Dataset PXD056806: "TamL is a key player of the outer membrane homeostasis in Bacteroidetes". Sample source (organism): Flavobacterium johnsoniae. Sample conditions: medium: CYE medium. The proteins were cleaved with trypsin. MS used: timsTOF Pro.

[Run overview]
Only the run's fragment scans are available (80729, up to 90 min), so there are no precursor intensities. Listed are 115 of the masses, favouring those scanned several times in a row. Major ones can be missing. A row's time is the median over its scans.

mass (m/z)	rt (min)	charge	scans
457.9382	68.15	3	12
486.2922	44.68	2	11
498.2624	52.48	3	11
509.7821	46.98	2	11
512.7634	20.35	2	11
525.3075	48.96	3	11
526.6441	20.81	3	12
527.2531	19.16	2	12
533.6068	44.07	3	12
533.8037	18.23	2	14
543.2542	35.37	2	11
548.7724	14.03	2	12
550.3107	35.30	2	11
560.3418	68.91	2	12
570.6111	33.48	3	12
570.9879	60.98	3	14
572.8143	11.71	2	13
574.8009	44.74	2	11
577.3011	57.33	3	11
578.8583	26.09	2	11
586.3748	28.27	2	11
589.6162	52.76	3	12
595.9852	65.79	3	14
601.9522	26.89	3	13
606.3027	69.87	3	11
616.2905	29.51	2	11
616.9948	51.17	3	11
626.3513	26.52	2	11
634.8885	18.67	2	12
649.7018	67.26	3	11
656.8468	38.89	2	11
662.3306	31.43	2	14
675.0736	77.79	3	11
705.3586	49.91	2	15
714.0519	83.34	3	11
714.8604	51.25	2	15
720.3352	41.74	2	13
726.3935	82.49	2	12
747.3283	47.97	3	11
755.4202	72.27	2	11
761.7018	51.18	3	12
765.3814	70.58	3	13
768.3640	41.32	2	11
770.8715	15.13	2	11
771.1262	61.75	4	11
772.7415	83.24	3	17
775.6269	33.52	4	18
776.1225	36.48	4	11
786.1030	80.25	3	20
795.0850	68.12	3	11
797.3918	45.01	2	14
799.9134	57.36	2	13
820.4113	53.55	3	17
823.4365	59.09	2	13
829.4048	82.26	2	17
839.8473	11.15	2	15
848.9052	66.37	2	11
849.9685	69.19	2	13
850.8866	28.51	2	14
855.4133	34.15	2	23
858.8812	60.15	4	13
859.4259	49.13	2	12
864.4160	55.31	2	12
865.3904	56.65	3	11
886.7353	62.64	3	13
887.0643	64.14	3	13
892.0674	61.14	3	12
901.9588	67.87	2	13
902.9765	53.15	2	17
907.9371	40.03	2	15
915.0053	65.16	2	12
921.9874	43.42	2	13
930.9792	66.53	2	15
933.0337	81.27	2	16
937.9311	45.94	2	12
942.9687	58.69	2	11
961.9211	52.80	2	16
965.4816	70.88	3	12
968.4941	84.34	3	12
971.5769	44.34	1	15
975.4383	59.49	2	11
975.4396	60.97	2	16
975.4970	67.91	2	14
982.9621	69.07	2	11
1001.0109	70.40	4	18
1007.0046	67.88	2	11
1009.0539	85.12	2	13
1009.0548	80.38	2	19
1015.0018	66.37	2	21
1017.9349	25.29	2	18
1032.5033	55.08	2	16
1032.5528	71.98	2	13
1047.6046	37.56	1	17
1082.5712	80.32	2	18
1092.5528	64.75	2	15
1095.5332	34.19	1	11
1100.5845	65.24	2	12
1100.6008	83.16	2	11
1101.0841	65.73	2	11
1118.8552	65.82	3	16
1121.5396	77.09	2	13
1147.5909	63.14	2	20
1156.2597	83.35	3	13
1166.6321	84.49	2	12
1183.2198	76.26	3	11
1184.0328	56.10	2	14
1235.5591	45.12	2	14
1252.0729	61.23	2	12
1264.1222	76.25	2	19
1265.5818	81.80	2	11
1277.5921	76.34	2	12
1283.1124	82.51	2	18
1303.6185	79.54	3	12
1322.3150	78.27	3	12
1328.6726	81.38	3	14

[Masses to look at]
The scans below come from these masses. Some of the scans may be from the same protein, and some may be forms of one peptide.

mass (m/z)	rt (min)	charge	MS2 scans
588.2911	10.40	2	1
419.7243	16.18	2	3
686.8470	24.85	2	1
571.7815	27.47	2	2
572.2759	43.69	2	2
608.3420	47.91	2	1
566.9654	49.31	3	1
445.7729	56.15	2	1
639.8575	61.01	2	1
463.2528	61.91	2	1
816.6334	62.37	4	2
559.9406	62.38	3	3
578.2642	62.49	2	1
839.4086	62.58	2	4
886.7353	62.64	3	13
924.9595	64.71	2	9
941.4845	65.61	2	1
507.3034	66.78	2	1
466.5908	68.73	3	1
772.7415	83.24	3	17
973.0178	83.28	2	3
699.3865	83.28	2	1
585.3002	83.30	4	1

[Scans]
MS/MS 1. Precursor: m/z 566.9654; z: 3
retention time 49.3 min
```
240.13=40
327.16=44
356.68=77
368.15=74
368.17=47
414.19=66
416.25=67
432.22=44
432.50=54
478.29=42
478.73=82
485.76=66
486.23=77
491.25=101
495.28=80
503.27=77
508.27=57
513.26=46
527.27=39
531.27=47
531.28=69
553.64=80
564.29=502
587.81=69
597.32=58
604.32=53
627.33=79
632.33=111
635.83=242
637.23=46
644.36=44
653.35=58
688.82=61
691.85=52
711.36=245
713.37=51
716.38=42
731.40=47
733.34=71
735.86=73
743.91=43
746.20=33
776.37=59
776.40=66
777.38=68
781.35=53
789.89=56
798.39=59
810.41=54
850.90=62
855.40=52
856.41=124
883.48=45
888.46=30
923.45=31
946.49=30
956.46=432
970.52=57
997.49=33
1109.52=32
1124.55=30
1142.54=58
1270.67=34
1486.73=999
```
Peak assignments:
564.29 y5
711.36 y6 +F
798.39 y7 +S
855.40 y8 +G
956.46 y9 +T
478.73 y9++
1142.54 y11 +SV
1270.67 y12 +K
635.83 y12++
1486.73 y14 +SE
644.36 b6
781.35 y7-NH3
1124.55 y11-H2O
627.33 b6-NH3
883.48 b9-H2O
970.52 b10-H2O
485.76 b10-H2O++
587.81 b12-H2O++
416.25 internal KSVT
Possible peptides:
1) LVSEKSVTGSFGQGFR (prob. 99%)
Protein: Outer membrane protein beta-barrel domain-containing protein (Fjoh_1311, A5FKD0)

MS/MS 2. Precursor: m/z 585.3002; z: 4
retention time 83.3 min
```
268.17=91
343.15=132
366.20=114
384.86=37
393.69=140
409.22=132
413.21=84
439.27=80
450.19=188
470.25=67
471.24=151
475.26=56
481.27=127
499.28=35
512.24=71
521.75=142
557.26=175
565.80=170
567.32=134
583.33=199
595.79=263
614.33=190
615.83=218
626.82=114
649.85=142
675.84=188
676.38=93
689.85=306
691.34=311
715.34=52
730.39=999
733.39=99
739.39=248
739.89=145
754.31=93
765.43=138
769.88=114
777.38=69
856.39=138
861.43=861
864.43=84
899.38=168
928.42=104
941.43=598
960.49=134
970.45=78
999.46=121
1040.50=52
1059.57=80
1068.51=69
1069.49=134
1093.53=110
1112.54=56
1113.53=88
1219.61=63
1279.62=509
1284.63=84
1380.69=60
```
Peak assignments:
413.21 y3 +EHK
583.33 y5 +LG
730.39 y6 +F
861.43 y7 +M
960.49 y8 +V
1059.57 y9 +V
565.80 y10++ +A
614.33 y11++ +P
649.85 y12++ +A
941.43 b9
1040.50 b10 +V
1279.62 b13 +APA
1093.53 b11-H2O
Possible peptides:
1) SVGQITAFDVAPAVVMFLGEHK with a sodium ion in place of a proton (+21.982 Da); the site is not settled (prob. 40%)
Protein: Outer membrane protein beta-barrel domain-containing protein (Fjoh_1311, A5FKD0), if the peptide is right

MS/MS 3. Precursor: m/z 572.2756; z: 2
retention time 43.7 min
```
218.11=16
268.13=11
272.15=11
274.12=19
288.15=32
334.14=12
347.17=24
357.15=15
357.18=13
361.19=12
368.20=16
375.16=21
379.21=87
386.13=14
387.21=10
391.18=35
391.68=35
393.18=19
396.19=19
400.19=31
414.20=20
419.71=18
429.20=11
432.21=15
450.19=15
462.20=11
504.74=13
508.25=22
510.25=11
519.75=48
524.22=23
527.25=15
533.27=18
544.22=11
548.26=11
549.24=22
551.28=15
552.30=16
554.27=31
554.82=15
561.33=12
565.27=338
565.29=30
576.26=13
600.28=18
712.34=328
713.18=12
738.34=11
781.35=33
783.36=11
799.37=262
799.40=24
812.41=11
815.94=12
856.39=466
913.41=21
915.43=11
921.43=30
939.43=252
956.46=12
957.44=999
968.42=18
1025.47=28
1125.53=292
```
Peak assignments:
379.21 y3 +GFR
508.25 y4 +Q(+0.98)
565.27 y5 +G
712.34 y6 +F
799.37 y7 +S
400.19 y7++
856.39 y8 +G
957.44 y9 +T
288.15 b3 +SVT
432.21 b5 +GS
781.35 y7-H2O
391.18 y7-H2O++
939.43 y9-H2O
519.75 y10-H2O++
414.20 b5-H2O
393.18 internal TGSF
391.68 y7-H2O++ isotope
Possible peptides:
1) SVTGSFGQ(+0.98)GFR (prob. 99%)
Protein: Outer membrane protein beta-barrel domain-containing protein (Fjoh_1311, A5FKD0)

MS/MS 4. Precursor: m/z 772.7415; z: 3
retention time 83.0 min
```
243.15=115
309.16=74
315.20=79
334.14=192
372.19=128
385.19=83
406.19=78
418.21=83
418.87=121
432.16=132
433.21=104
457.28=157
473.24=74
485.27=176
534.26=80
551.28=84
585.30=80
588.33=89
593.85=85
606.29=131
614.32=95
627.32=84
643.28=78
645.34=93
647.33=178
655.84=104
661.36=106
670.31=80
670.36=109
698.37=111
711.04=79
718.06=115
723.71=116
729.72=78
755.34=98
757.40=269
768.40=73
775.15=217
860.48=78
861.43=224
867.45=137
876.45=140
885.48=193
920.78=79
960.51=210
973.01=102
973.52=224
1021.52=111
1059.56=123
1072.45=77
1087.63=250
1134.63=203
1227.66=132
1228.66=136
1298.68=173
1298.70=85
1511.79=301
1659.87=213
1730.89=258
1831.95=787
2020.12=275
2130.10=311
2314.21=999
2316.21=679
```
Peak assignments:
861.43 y7
960.51 y8 +V
1059.56 y9 +V
1227.66 y11 +PA
614.32 y11++
1298.68 y12 +A
1659.87 y15 +FDV
1730.89 y16 +A
1831.95 y17 +T
973.01 y18++ +I
2130.10 y20 +GQ
372.19 b4
485.27 b5 +I
457.28 a5
2316.21 precursor
334.14 internal AFD
433.21 internal AFDV
645.34 internal PAVVMF
973.52 y18++ isotope
1228.66 y11 isotope
Possible peptides:
1) SVGQITAFDVAPAVVMFLGEHK (prob. 90%)
Protein: Outer membrane protein beta-barrel domain-containing protein (Fjoh_1311, A5FKD0)

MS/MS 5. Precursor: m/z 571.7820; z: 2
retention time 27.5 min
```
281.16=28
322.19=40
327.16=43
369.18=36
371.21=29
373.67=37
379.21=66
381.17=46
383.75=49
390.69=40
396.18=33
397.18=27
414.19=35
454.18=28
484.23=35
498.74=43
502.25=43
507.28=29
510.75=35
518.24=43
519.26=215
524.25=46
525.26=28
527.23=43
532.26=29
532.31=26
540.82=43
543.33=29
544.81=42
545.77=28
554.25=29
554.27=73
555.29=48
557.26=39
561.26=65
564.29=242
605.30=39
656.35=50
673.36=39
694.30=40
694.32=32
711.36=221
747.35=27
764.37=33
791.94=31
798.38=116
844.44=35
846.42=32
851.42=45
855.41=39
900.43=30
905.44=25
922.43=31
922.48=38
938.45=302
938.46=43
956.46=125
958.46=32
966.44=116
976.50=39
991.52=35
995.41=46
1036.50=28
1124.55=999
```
Relative to scan 3, this peptide measures about 0.99 Da lighter. Shared peaks include that scan's y3. Moved by the same mass: that scan's y4 to 507.28, y5 to 564.29, y6 to 711.36, y7 to 798.38, y8 to 855.41.
Peak assignments:
322.19 y2 +FR
379.21 y3 +G
507.28 y4 +Q
564.29 y5 +G
711.36 y6 +F
798.38 y7 +S
855.41 y8 +G
956.46 y9 +T
764.37 b8
694.32 y6-NH3
390.69 y7-H2O++
938.45 y9-H2O
519.26 y10-H2O++
327.16 b4-H2O
414.19 b5-H2O
561.26 b6-H2O
Possible peptides:
1) SVTGSFGQGFR (prob. 99%)
Protein: Outer membrane protein beta-barrel domain-containing protein (Fjoh_1311, A5FKD0)

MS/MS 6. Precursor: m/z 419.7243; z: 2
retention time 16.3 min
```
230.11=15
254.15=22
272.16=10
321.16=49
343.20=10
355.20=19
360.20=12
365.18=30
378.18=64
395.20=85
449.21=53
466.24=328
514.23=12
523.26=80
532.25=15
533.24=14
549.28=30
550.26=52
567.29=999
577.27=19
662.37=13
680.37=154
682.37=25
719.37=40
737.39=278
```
Peak assignments:
395.20 y3 +GYR
466.24 y4 +A
567.29 y5 +T
680.37 y6 +I
737.39 y7 +G
272.16 b3 +TGI
321.16 y2-NH3
378.18 y3-NH3
449.21 y4-NH3
549.28 y5-H2O
550.26 y5-NH3
662.37 y6-H2O
360.20 y7-H2O++
254.15 b3-H2O
355.20 b4-H2O
Possible peptides:
1) TGITAGYR (prob. 99%)
Protein: Outer membrane protein beta-barrel domain-containing protein (Fjoh_1311, A5FKD0)

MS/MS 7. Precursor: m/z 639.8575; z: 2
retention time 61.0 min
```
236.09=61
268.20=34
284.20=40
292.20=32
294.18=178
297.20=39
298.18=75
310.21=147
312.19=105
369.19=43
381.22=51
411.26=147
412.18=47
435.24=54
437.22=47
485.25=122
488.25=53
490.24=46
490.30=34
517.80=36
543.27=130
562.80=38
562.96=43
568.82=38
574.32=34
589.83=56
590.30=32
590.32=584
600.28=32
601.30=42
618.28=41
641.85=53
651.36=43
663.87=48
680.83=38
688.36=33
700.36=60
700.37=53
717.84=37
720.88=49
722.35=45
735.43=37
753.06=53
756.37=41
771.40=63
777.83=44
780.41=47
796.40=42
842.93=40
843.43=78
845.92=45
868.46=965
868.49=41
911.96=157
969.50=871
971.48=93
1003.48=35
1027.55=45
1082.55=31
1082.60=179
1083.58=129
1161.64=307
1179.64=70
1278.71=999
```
Peak assignments:
294.18 y2 +FK
381.22 y3 +S
700.37 y6 +GVY
771.40 y7 +A
868.46 y8 +P
969.50 y9 +T
485.25 y9++
1082.60 y10 +I
1179.64 y11 +P
590.32 y11++
310.21 b3 +VPI
411.26 b4 +T
735.43 b8
1161.64 y11-H2O
292.20 b3-H2O
490.30 b5-H2O
1278.71 precursor
488.25 internal PAGVY
Possible peptides:
1) VPITPAGVYSFK (prob. 99%)
Protein: Outer membrane protein beta-barrel domain-containing protein (Fjoh_1311, A5FKD0)

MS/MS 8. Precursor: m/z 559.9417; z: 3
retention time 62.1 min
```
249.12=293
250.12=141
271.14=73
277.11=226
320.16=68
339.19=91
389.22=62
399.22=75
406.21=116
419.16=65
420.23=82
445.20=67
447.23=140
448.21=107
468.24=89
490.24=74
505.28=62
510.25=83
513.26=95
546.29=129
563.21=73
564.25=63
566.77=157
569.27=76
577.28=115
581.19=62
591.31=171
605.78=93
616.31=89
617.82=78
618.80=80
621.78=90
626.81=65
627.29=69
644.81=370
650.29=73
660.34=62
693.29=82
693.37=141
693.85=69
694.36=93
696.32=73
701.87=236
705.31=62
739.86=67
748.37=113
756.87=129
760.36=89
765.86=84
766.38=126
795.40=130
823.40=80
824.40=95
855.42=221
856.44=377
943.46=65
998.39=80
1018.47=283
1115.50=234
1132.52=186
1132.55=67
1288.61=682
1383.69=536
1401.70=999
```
Peak assignments:
591.31 y5
855.42 y7 +YT
1018.47 y8 +Y
1132.52 y9 +N
566.77 y9++
616.31 y10++ +V
1288.61 y11 +G
644.81 y11++
1401.70 y12 +L
765.86 y13++ +E
277.11 b2 +FE
447.23 b4 +LG
546.29 b5 +V
660.34 b6 +N
823.40 b7 +Y
1115.50 y9-NH3
1383.69 y12-H2O
756.87 y13-H2O++
249.12 a2
795.40 a7
399.22 internal ELGV
Possible peptides:
1) FELGVNYYTSNDKK (prob. 99%)
Protein: Outer membrane protein beta-barrel domain-containing protein (Fjoh_1311, A5FKD0)

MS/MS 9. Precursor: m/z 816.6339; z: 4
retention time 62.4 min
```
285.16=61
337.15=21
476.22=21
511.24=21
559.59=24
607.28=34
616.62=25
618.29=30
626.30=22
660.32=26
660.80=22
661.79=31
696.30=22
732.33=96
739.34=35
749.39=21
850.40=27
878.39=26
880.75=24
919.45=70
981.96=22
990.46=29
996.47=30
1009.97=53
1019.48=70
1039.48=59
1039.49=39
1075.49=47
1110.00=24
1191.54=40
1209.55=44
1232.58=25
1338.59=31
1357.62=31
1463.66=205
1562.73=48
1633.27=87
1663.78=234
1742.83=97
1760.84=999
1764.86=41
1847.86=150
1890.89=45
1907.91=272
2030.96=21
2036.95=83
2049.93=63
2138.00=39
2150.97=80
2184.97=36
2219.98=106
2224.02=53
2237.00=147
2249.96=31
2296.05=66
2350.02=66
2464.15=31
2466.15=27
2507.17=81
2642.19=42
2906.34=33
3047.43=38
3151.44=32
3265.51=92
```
Peak assignments:
1463.66 y14
732.33 y14++
1562.73 y15 +V
1663.78 y16 +T
1760.84 y17 +P
1907.91 y18 +F
2036.95 y19 +E
2138.00 y20 +T
2296.05 y22 +AS
739.34 b7
1039.48 b10 +QTA
1742.83 y17-H2O
1890.89 y18-NH3
1009.97 y19-H2O++
2507.17 y24-H2O
607.28 b6-H2O
1209.55 b12-H2O
1338.59 b13-H2O
2219.98 b22-H2O
Possible peptides:
1) LGGSYFNQTASTEFPTVGGHDAMDRTYVGGK (prob. 90%)
Protein: Outer membrane protein beta-barrel domain-containing protein (Fjoh_1311, A5FKD0)

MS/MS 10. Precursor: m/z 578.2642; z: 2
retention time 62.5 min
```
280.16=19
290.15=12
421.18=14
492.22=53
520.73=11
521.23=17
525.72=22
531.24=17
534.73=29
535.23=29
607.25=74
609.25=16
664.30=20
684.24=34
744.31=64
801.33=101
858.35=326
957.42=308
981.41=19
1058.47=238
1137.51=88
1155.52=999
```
Peak assignments:
290.15 y2 +DR
492.22 y4 +AM
607.25 y5 +D
744.31 y6 +H
801.33 y7 +G
858.35 y8 +G
957.42 y9 +V
1058.47 y10 +T
664.30 b7
981.41 b10 +AMD
520.73 y10-H2O++
280.16 b3-H2O
1155.52 precursor
Possible peptides:
1) PTVGGHDAMDR (prob. 99%)
Protein: Outer membrane protein beta-barrel domain-containing protein (Fjoh_1311, A5FKD0)

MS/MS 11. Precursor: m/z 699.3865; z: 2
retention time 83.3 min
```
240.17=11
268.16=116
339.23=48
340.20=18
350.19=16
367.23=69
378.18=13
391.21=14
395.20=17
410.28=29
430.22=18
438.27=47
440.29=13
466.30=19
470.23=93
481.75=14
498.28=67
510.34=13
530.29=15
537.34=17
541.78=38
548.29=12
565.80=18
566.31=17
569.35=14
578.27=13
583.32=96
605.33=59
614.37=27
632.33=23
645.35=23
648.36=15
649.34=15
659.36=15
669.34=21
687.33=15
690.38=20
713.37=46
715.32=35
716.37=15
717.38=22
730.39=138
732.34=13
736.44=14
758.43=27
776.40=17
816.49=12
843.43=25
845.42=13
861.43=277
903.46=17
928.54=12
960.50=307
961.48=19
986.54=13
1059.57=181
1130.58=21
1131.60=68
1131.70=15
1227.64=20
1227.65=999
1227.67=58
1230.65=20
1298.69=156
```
Compared with scan 4, the neutral mass is about 918.44 Da lighter. The peaks in common include scan 4's y7, y8, y9, y11 and y12.
Peak assignments:
470.23 y4
583.32 y5 +L
730.39 y6 +F
861.43 y7 +M
960.50 y8 +V
1059.57 y9 +V
530.29 y9++
1130.58 y10 +A
565.80 y10++
1227.65 y11 +P
1298.69 y12 +A
268.16 b3 +VAP
438.27 b5 +AV
537.34 b6 +V
928.54 b9 +MFL
395.20 y3-H2O
843.43 y7-H2O
605.33 y11-H2O++
240.17 a3
690.38 precursor-H2O++
367.23 internal PAVV
498.28 internal PAVVM
Possible peptides:
1) VAPAVVMFLGEHK (prob. 99%)
Protein: Outer membrane protein beta-barrel domain-containing protein (Fjoh_1311, A5FKD0)

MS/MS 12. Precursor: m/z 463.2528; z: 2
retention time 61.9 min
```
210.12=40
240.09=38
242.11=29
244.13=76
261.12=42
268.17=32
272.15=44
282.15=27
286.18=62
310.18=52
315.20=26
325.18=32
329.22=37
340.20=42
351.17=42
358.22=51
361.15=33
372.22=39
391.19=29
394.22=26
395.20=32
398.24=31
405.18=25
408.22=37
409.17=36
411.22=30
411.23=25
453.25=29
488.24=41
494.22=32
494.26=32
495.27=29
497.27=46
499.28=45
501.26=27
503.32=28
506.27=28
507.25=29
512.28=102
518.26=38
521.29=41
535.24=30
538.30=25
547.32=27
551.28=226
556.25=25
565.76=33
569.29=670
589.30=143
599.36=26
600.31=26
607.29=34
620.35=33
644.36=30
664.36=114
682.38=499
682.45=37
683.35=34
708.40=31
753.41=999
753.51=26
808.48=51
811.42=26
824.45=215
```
Peak assignments:
310.18 y2 +YK
411.23 y3 +T
512.28 y4 +T
569.29 y5 +G
682.38 y6 +L
753.41 y7 +A
824.45 y8 +A
244.13 b3 +TAA
494.26 y4-H2O
551.28 y5-H2O
664.36 y6-H2O
497.27 b6-H2O
Possible peptides:
1) TAALGTTYK (prob. 99%)
Protein: Outer membrane protein beta-barrel domain-containing protein (Fjoh_1311, A5FKD0)

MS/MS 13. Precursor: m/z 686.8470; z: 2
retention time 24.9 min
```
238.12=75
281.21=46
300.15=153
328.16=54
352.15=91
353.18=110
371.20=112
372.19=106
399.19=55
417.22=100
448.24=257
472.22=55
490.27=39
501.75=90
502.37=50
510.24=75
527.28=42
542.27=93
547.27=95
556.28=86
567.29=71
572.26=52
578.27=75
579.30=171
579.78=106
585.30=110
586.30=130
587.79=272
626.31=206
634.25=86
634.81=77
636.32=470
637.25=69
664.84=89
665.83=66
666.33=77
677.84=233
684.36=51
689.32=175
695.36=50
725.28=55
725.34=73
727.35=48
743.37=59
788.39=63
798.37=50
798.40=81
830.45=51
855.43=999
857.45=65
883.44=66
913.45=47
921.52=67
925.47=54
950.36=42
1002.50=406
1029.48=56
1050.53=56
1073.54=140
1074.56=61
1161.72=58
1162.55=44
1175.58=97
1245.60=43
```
Peak assignments:
448.24 y4
585.30 y5 +H
684.36 y6 +V
798.40 y7 +N
855.43 y8 +G
1002.50 y9 +F
501.75 y9++
1073.54 y10 +A
587.79 y11++ +T
636.32 y12++ +P
300.15 b3 +TPT
371.20 b4 +A
689.32 b7 +FGN
788.39 b8 +V
925.47 b9 +H
556.28 b11++ +SV
567.29 y5-H2O
353.18 b4-H2O
547.27 b11-H2O++
677.84 precursor-H2O++
Possible peptides:
1) TPTAFGNVHSVDK (prob. 99%)
Protein: Outer membrane protein beta-barrel domain-containing protein (Fjoh_1311, A5FKD0)

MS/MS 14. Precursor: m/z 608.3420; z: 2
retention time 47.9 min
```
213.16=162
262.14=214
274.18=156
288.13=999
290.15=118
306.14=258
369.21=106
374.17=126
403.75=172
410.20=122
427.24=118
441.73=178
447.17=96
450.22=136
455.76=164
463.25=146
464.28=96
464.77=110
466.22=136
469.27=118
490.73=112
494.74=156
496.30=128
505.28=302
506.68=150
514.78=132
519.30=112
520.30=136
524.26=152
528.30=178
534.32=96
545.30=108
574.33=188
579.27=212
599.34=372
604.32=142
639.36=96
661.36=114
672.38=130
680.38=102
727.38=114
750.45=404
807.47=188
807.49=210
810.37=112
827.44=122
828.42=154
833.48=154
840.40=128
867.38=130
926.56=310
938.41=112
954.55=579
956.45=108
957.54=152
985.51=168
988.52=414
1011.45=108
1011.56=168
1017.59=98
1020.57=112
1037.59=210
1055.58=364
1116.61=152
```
Peak assignments:
262.14 y3 +TAA
466.22 y5 +GF
988.52 y10
1116.61 y11 +K
750.45 b7
807.47 b8 +G
954.55 b9 +F
1055.58 b10 +T
528.30 b10++
519.30 b5-NH3
469.27 b9-NH3++
1037.59 b10-H2O
599.34 precursor-H2O++
288.13 internal GFT-H2O
306.14 internal GFT
369.21 internal PTLG
410.20 internal PNPT
Possible peptides:
1) VKPNPTLGFTAA (prob. 50%)
2) VKPNPTIGFTAA (prob. 50%)
Protein: Outer membrane protein beta-barrel domain-containing protein (Fjoh_1311, A5FKD0)

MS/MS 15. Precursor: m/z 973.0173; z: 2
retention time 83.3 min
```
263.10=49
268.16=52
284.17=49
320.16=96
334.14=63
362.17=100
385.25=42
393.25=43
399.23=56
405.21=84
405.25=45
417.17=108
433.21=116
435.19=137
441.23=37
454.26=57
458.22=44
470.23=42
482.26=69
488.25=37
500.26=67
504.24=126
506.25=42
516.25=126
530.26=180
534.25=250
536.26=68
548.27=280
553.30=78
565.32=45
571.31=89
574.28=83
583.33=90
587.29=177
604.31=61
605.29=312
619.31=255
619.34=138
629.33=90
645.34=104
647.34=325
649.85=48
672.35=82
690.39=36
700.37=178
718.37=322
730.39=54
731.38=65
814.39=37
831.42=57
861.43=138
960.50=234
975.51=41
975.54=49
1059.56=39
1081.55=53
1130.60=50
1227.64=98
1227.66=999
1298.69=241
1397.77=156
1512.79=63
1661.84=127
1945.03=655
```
Against scan 4, this peptide measures about 371.18 Da lighter. Shared peaks include scan 4's y7, y8, y9, y11 and y12.
Peak assignments:
284.17 y2 +HK
470.23 y4 +GE
583.33 y5 +L
730.39 y6 +F
861.43 y7 +M
960.50 y8 +V
1059.56 y9 +V
1130.60 y10 +A
1227.66 y11 +P
1298.69 y12 +A
649.85 y12++
1397.77 y13 +V
1512.79 y14 +D
548.27 b5
647.34 b6 +V
718.37 b7 +A
1661.84 b16
565.32 y5-H2O
690.39 y13-H2O++
268.16 b3-H2O
530.26 b5-H2O
629.33 b6-H2O
700.37 b7-H2O
619.34 a6
1945.03 precursor
263.10 internal FD
334.14 internal AFD
362.17 internal FDV
433.21 internal AFDV
645.34 internal PAVVMF
Possible peptides:
1) ITAFDVAPAVVMFLGEHK (prob. 99%)
Protein: Outer membrane protein beta-barrel domain-containing protein (Fjoh_1311, A5FKD0)

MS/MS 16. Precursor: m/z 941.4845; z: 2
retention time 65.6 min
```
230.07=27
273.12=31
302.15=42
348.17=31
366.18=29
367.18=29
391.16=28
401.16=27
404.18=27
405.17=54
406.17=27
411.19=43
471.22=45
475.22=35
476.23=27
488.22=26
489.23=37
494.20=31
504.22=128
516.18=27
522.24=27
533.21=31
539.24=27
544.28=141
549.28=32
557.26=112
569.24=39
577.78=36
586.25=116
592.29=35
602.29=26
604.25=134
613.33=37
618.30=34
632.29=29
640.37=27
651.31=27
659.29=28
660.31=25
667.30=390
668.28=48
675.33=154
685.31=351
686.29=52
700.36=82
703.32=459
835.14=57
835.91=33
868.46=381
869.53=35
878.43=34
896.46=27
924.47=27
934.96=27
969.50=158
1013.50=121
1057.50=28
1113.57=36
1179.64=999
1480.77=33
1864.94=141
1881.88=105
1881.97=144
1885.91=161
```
Compared with scan 7, the neutral mass is about 603.25 Da heavier. Recurring here: that scan's y6, y8, y9 and y11.
Peak assignments:
544.28 y4
700.36 y6 +GV
868.46 y8 +PA
969.50 y9 +T
1179.64 y11 +PI
1480.77 y14 +SDV
489.23 b5
604.25 b6 +D
703.32 b7 +V
471.22 b5-H2O
586.25 b6-H2O
685.31 b7-H2O
686.29 b7-NH3
675.33 a7
1881.97 precursor
Possible peptides:
1) AQTTSDVPITPAGVYSFK (prob. 90%)
Protein: Outer membrane protein beta-barrel domain-containing protein (Fjoh_1311, A5FKD0)

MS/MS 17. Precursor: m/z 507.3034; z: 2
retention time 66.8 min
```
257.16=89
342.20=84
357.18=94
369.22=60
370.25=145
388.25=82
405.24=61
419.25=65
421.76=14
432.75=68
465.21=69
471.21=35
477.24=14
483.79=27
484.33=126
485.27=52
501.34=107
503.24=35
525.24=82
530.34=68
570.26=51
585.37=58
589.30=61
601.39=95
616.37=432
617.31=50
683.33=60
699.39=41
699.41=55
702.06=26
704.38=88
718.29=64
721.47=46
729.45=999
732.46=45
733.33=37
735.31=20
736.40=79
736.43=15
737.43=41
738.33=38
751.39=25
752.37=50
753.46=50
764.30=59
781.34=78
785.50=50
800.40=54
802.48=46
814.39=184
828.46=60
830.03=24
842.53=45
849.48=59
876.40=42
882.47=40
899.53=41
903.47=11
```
Peak assignments:
388.25 y3 +QLK
501.34 y4 +I
616.37 y5 +D
729.45 y6 +L
842.53 y7 +I
421.76 y7++
370.25 y3-H2O
736.40 b8-H2O
849.48 b9-H2O
Possible peptides:
1) GGGILDIQLK (prob. 99%)
Protein: 3-hydroxy-3-methylglutaryl coenzyme A reductase (SAMN05444388_101523, A0A1M5GR14)

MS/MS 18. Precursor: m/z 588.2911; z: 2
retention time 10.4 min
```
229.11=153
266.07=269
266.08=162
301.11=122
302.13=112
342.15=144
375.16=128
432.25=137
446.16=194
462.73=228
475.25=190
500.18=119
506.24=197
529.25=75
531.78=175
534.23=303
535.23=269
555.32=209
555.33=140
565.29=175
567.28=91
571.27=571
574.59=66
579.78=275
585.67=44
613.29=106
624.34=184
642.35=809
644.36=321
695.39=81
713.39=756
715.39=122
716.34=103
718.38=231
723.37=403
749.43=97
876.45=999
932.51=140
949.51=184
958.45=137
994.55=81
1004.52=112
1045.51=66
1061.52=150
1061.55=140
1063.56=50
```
Peak assignments:
555.32 y5
642.35 y6 +S
713.39 y7 +A
876.45 y8 +Y
1004.52 y9 +Q
1061.55 y10 +G
534.23 b5
958.45 b9
624.34 y6-H2O
695.39 y7-H2O
446.16 b4-NH3
716.34 b7-H2O
506.24 b10-H2O++
579.78 precursor-NH3++
Possible peptides:
1) NGQYASLSHAK (prob. 99%)
Protein: 3-hydroxy-3-methylglutaryl coenzyme A reductase (SAMN05444388_101523, A0A1M5GR14)

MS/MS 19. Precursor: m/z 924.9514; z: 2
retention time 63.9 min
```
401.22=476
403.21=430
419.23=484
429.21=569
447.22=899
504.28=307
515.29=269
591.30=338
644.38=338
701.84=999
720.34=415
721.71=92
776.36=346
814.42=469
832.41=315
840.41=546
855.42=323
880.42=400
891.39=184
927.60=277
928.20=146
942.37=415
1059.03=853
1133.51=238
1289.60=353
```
Relative to scan 8, this peptide measures about 171.08 Da heavier. Recurring here: that scan's y5 and y7. Moved by the same mass, divided by the ion's charge: scan 8's y10++ to 701.84 (y12++ here).
Peak assignments:
504.28 y4
591.30 y5 +S
855.42 y7 +YT
1133.51 y9 +N(+0.98)Y
1289.60 y11 +GV
701.84 y12++ +L
447.22 b4
429.21 b4-H2O
419.23 a4
Possible peptides:
1) IGFELGVN(+0.98)YYTSNDKK (prob. 75%)
Protein: Outer membrane protein beta-barrel domain-containing protein (Fjoh_1311, A5FKD0), if the peptide is right

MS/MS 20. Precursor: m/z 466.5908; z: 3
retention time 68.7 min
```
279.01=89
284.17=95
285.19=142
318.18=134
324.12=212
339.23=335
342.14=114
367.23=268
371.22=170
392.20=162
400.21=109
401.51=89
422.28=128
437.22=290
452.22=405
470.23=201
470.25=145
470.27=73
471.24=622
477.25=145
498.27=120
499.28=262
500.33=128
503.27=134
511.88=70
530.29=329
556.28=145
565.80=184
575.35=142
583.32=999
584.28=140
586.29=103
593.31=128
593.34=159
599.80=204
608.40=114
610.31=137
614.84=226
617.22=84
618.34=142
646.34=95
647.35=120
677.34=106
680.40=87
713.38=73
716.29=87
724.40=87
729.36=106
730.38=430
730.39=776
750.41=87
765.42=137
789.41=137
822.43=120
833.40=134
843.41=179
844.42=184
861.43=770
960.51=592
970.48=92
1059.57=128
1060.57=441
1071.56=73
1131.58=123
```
Same neutral mass as scan 11, in a different charge state, but 15 min earlier. Shared peaks include that scan's y4, y5, y6, y7, y8, y9, y9++ and y10++.
Peak assignments:
284.17 y2 +HK
470.23 y4 +GE
583.32 y5 +L
730.39 y6 +F
861.43 y7 +M
960.51 y8 +V
1059.57 y9 +V
530.29 y9++
565.80 y10++ +A
452.22 y4-H2O
843.41 y7-H2O
844.42 y7-NH3
318.18 internal FLG
367.23 internal PAVV
392.20 internal MFL
477.25 internal VVMF
498.27 internal PAVVM
Possible peptides:
1) VAPAVVMFLGEHK (prob. 99%)
Protein: Outer membrane protein beta-barrel domain-containing protein (Fjoh_1311, A5FKD0)

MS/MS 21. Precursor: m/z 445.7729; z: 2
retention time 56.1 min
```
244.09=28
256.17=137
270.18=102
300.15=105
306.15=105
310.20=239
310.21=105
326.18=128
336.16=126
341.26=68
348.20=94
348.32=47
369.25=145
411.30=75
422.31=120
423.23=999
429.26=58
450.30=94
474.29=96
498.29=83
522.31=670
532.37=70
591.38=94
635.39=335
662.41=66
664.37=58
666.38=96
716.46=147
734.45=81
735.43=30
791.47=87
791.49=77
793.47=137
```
Peak assignments:
326.18 y3 +IHG
423.23 y4 +P
522.31 y5 +V
635.39 y6 +L
734.45 y7 +V
791.47 y8 +G
256.17 b3 +VGV
369.25 b4 +L
450.30 b5-H2O
310.21 internal LVP
Possible peptides:
1) VGVLVPIHG (prob. 70%)
2) VGVIVPIHG (prob. 20%)
Protein: Outer membrane protein beta-barrel domain-containing protein (Fjoh_1311, A5FKD0)

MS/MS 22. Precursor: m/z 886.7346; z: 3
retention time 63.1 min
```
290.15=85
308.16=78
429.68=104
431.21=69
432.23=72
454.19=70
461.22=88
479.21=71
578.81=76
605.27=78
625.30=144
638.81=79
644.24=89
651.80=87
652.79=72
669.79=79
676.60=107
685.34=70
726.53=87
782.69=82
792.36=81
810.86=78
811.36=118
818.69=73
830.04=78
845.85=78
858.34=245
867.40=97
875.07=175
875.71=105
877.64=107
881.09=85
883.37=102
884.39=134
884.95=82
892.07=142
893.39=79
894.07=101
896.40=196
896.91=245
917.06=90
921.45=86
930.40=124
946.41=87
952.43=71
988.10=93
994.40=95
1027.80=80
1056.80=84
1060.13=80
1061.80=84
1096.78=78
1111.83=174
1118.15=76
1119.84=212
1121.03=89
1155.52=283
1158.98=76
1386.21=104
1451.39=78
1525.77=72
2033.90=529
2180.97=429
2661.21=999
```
Against scan 9, this peptide measures about 605.32 Da lighter. Shifted by that mass, divided by the ion's charge: scan 9's y14 to 858.34 (y8 here), y14++ to 429.68 (y8++ here), y17 to 1155.52 (y11 here).
Peak assignments:
290.15 y2 +DR
858.34 y8
429.68 y8++
479.21 y9++ +V
1155.52 y11 +PT
651.80 y12++ +F
896.40 y17++
2033.90 y19 +NQ
2180.97 y20 +F
830.04 y23+++ +GSY
625.30 b6
867.40 b8 +NQ
896.91 y17++ isotope
Possible peptides:
1) LGGSYFNQTASTEFPTVGGHDAMDR (prob. 90%)
Protein: Outer membrane protein beta-barrel domain-containing protein (Fjoh_1311, A5FKD0)

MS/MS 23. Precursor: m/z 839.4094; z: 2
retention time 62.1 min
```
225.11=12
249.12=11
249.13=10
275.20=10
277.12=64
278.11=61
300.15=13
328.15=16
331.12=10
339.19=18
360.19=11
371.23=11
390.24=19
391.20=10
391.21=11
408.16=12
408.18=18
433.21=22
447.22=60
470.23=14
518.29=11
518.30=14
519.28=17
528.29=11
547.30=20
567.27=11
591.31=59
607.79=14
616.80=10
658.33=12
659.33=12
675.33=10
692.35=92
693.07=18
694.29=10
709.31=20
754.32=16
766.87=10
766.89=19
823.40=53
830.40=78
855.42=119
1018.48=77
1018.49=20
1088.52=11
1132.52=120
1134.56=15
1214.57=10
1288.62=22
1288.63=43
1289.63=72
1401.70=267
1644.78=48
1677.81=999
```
Same neutral mass as scan 8, at another charge and at about the same time. Shared peaks include scan 8's b4, b7, y5, y7, y8, y9, y11 and y12.
Peak assignments:
275.20 y2 +KK
390.24 y3 +D
591.31 y5 +SN
692.35 y6 +T
855.42 y7 +Y
1018.48 y8 +Y
1132.52 y9 +N
1288.62 y11 +GV
1401.70 y12 +L
277.12 b2 +FE
447.22 b4 +LG
823.40 b7 +VNY
675.33 y6-NH3
1214.57 y10-NH3
607.79 y10-NH3++
249.13 a2
830.40 precursor-H2O++
1677.81 precursor
Possible peptides:
1) FELGVNYYTSNDKK (prob. 99%)
Protein: Outer membrane protein beta-barrel domain-containing protein (Fjoh_1311, A5FKD0)

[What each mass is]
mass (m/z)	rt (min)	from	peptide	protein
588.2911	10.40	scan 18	NGQYASLSHAK	3-hydroxy-3-methylglutaryl coenzyme A reductase (A0A1M5GR14)
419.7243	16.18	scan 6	TGITAGYR	Outer membrane protein beta-barrel domain-containing protein (A5FKD0)
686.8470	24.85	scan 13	TPTAFGNVHSVDK	Outer membrane protein beta-barrel domain-containing protein (A5FKD0)
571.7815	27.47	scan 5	SVTGSFGQGFR	Outer membrane protein beta-barrel domain-containing protein (A5FKD0)
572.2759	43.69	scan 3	SVTGSFGQ(+0.98)GFR	Outer membrane protein beta-barrel domain-containing protein (A5FKD0)
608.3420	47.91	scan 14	VKPNPTLGFTAA (I or L uncertain)	Outer membrane protein beta-barrel domain-containing protein (A5FKD0)
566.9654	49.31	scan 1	LVSEKSVTGSFGQGFR	Outer membrane protein beta-barrel domain-containing protein (A5FKD0)
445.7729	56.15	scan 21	VGVLVPIHG (I or L uncertain)	Outer membrane protein beta-barrel domain-containing protein (A5FKD0)
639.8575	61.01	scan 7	VPITPAGVYSFK	Outer membrane protein beta-barrel domain-containing protein (A5FKD0)
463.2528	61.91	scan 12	TAALGTTYK	Outer membrane protein beta-barrel domain-containing protein (A5FKD0)
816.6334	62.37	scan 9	LGGSYFNQTASTEFPTVGGHDAMDRTYVGGK	Outer membrane protein beta-barrel domain-containing protein (A5FKD0)
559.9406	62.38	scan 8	FELGVNYYTSNDKK	Outer membrane protein beta-barrel domain-containing protein (A5FKD0)
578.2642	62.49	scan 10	PTVGGHDAMDR	Outer membrane protein beta-barrel domain-containing protein (A5FKD0)
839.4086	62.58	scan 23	FELGVNYYTSNDKK	Outer membrane protein beta-barrel domain-containing protein (A5FKD0)
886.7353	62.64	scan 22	LGGSYFNQTASTEFPTVGGHDAMDR	Outer membrane protein beta-barrel domain-containing protein (A5FKD0)
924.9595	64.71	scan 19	IGFELGVN(+0.98)YYTSNDKK (uncertain)	Outer membrane protein beta-barrel domain-containing protein (A5FKD0), if the peptide is right
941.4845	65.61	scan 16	AQTTSDVPITPAGVYSFK	Outer membrane protein beta-barrel domain-containing protein (A5FKD0)
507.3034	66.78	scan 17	GGGILDIQLK	3-hydroxy-3-methylglutaryl coenzyme A reductase (A0A1M5GR14)
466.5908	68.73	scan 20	VAPAVVMFLGEHK	Outer membrane protein beta-barrel domain-containing protein (A5FKD0)
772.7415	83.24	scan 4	SVGQITAFDVAPAVVMFLGEHK	Outer membrane protein beta-barrel domain-containing protein (A5FKD0)
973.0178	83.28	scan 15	ITAFDVAPAVVMFLGEHK	Outer membrane protein beta-barrel domain-containing protein (A5FKD0)
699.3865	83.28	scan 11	VAPAVVMFLGEHK	Outer membrane protein beta-barrel domain-containing protein (A5FKD0)
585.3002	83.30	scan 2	SVGQITAFDVAPAVVMFLGEHK + a sodium ion in place of a proton (+21.982 Da) (site open) (only a guess)	Outer membrane protein beta-barrel domain-containing protein (A5FKD0), if the peptide is right

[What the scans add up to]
- Scans 1, 3, 4, 5, 6, 7, 8, 9, 10, 11, 12, 13, 14, 15, 16, 20, 21, 22 and 23: 16 peptides of Outer membrane protein beta-barrel domain-containing protein (Fjoh_1311, A5FKD0). These scans cover residues 34-88, 95-108, 110-149, 157-165 and 184-214 of its 308 residues. Scans 2 and 19 may belong here too.
- Scans 17 and 18: 2 peptides of 3-hydroxy-3-methylglutaryl coenzyme A reductase (SAMN05444388_101523, A0A1M5GR14). These scans cover residues 155-164 and 310-320 of its 437 residues.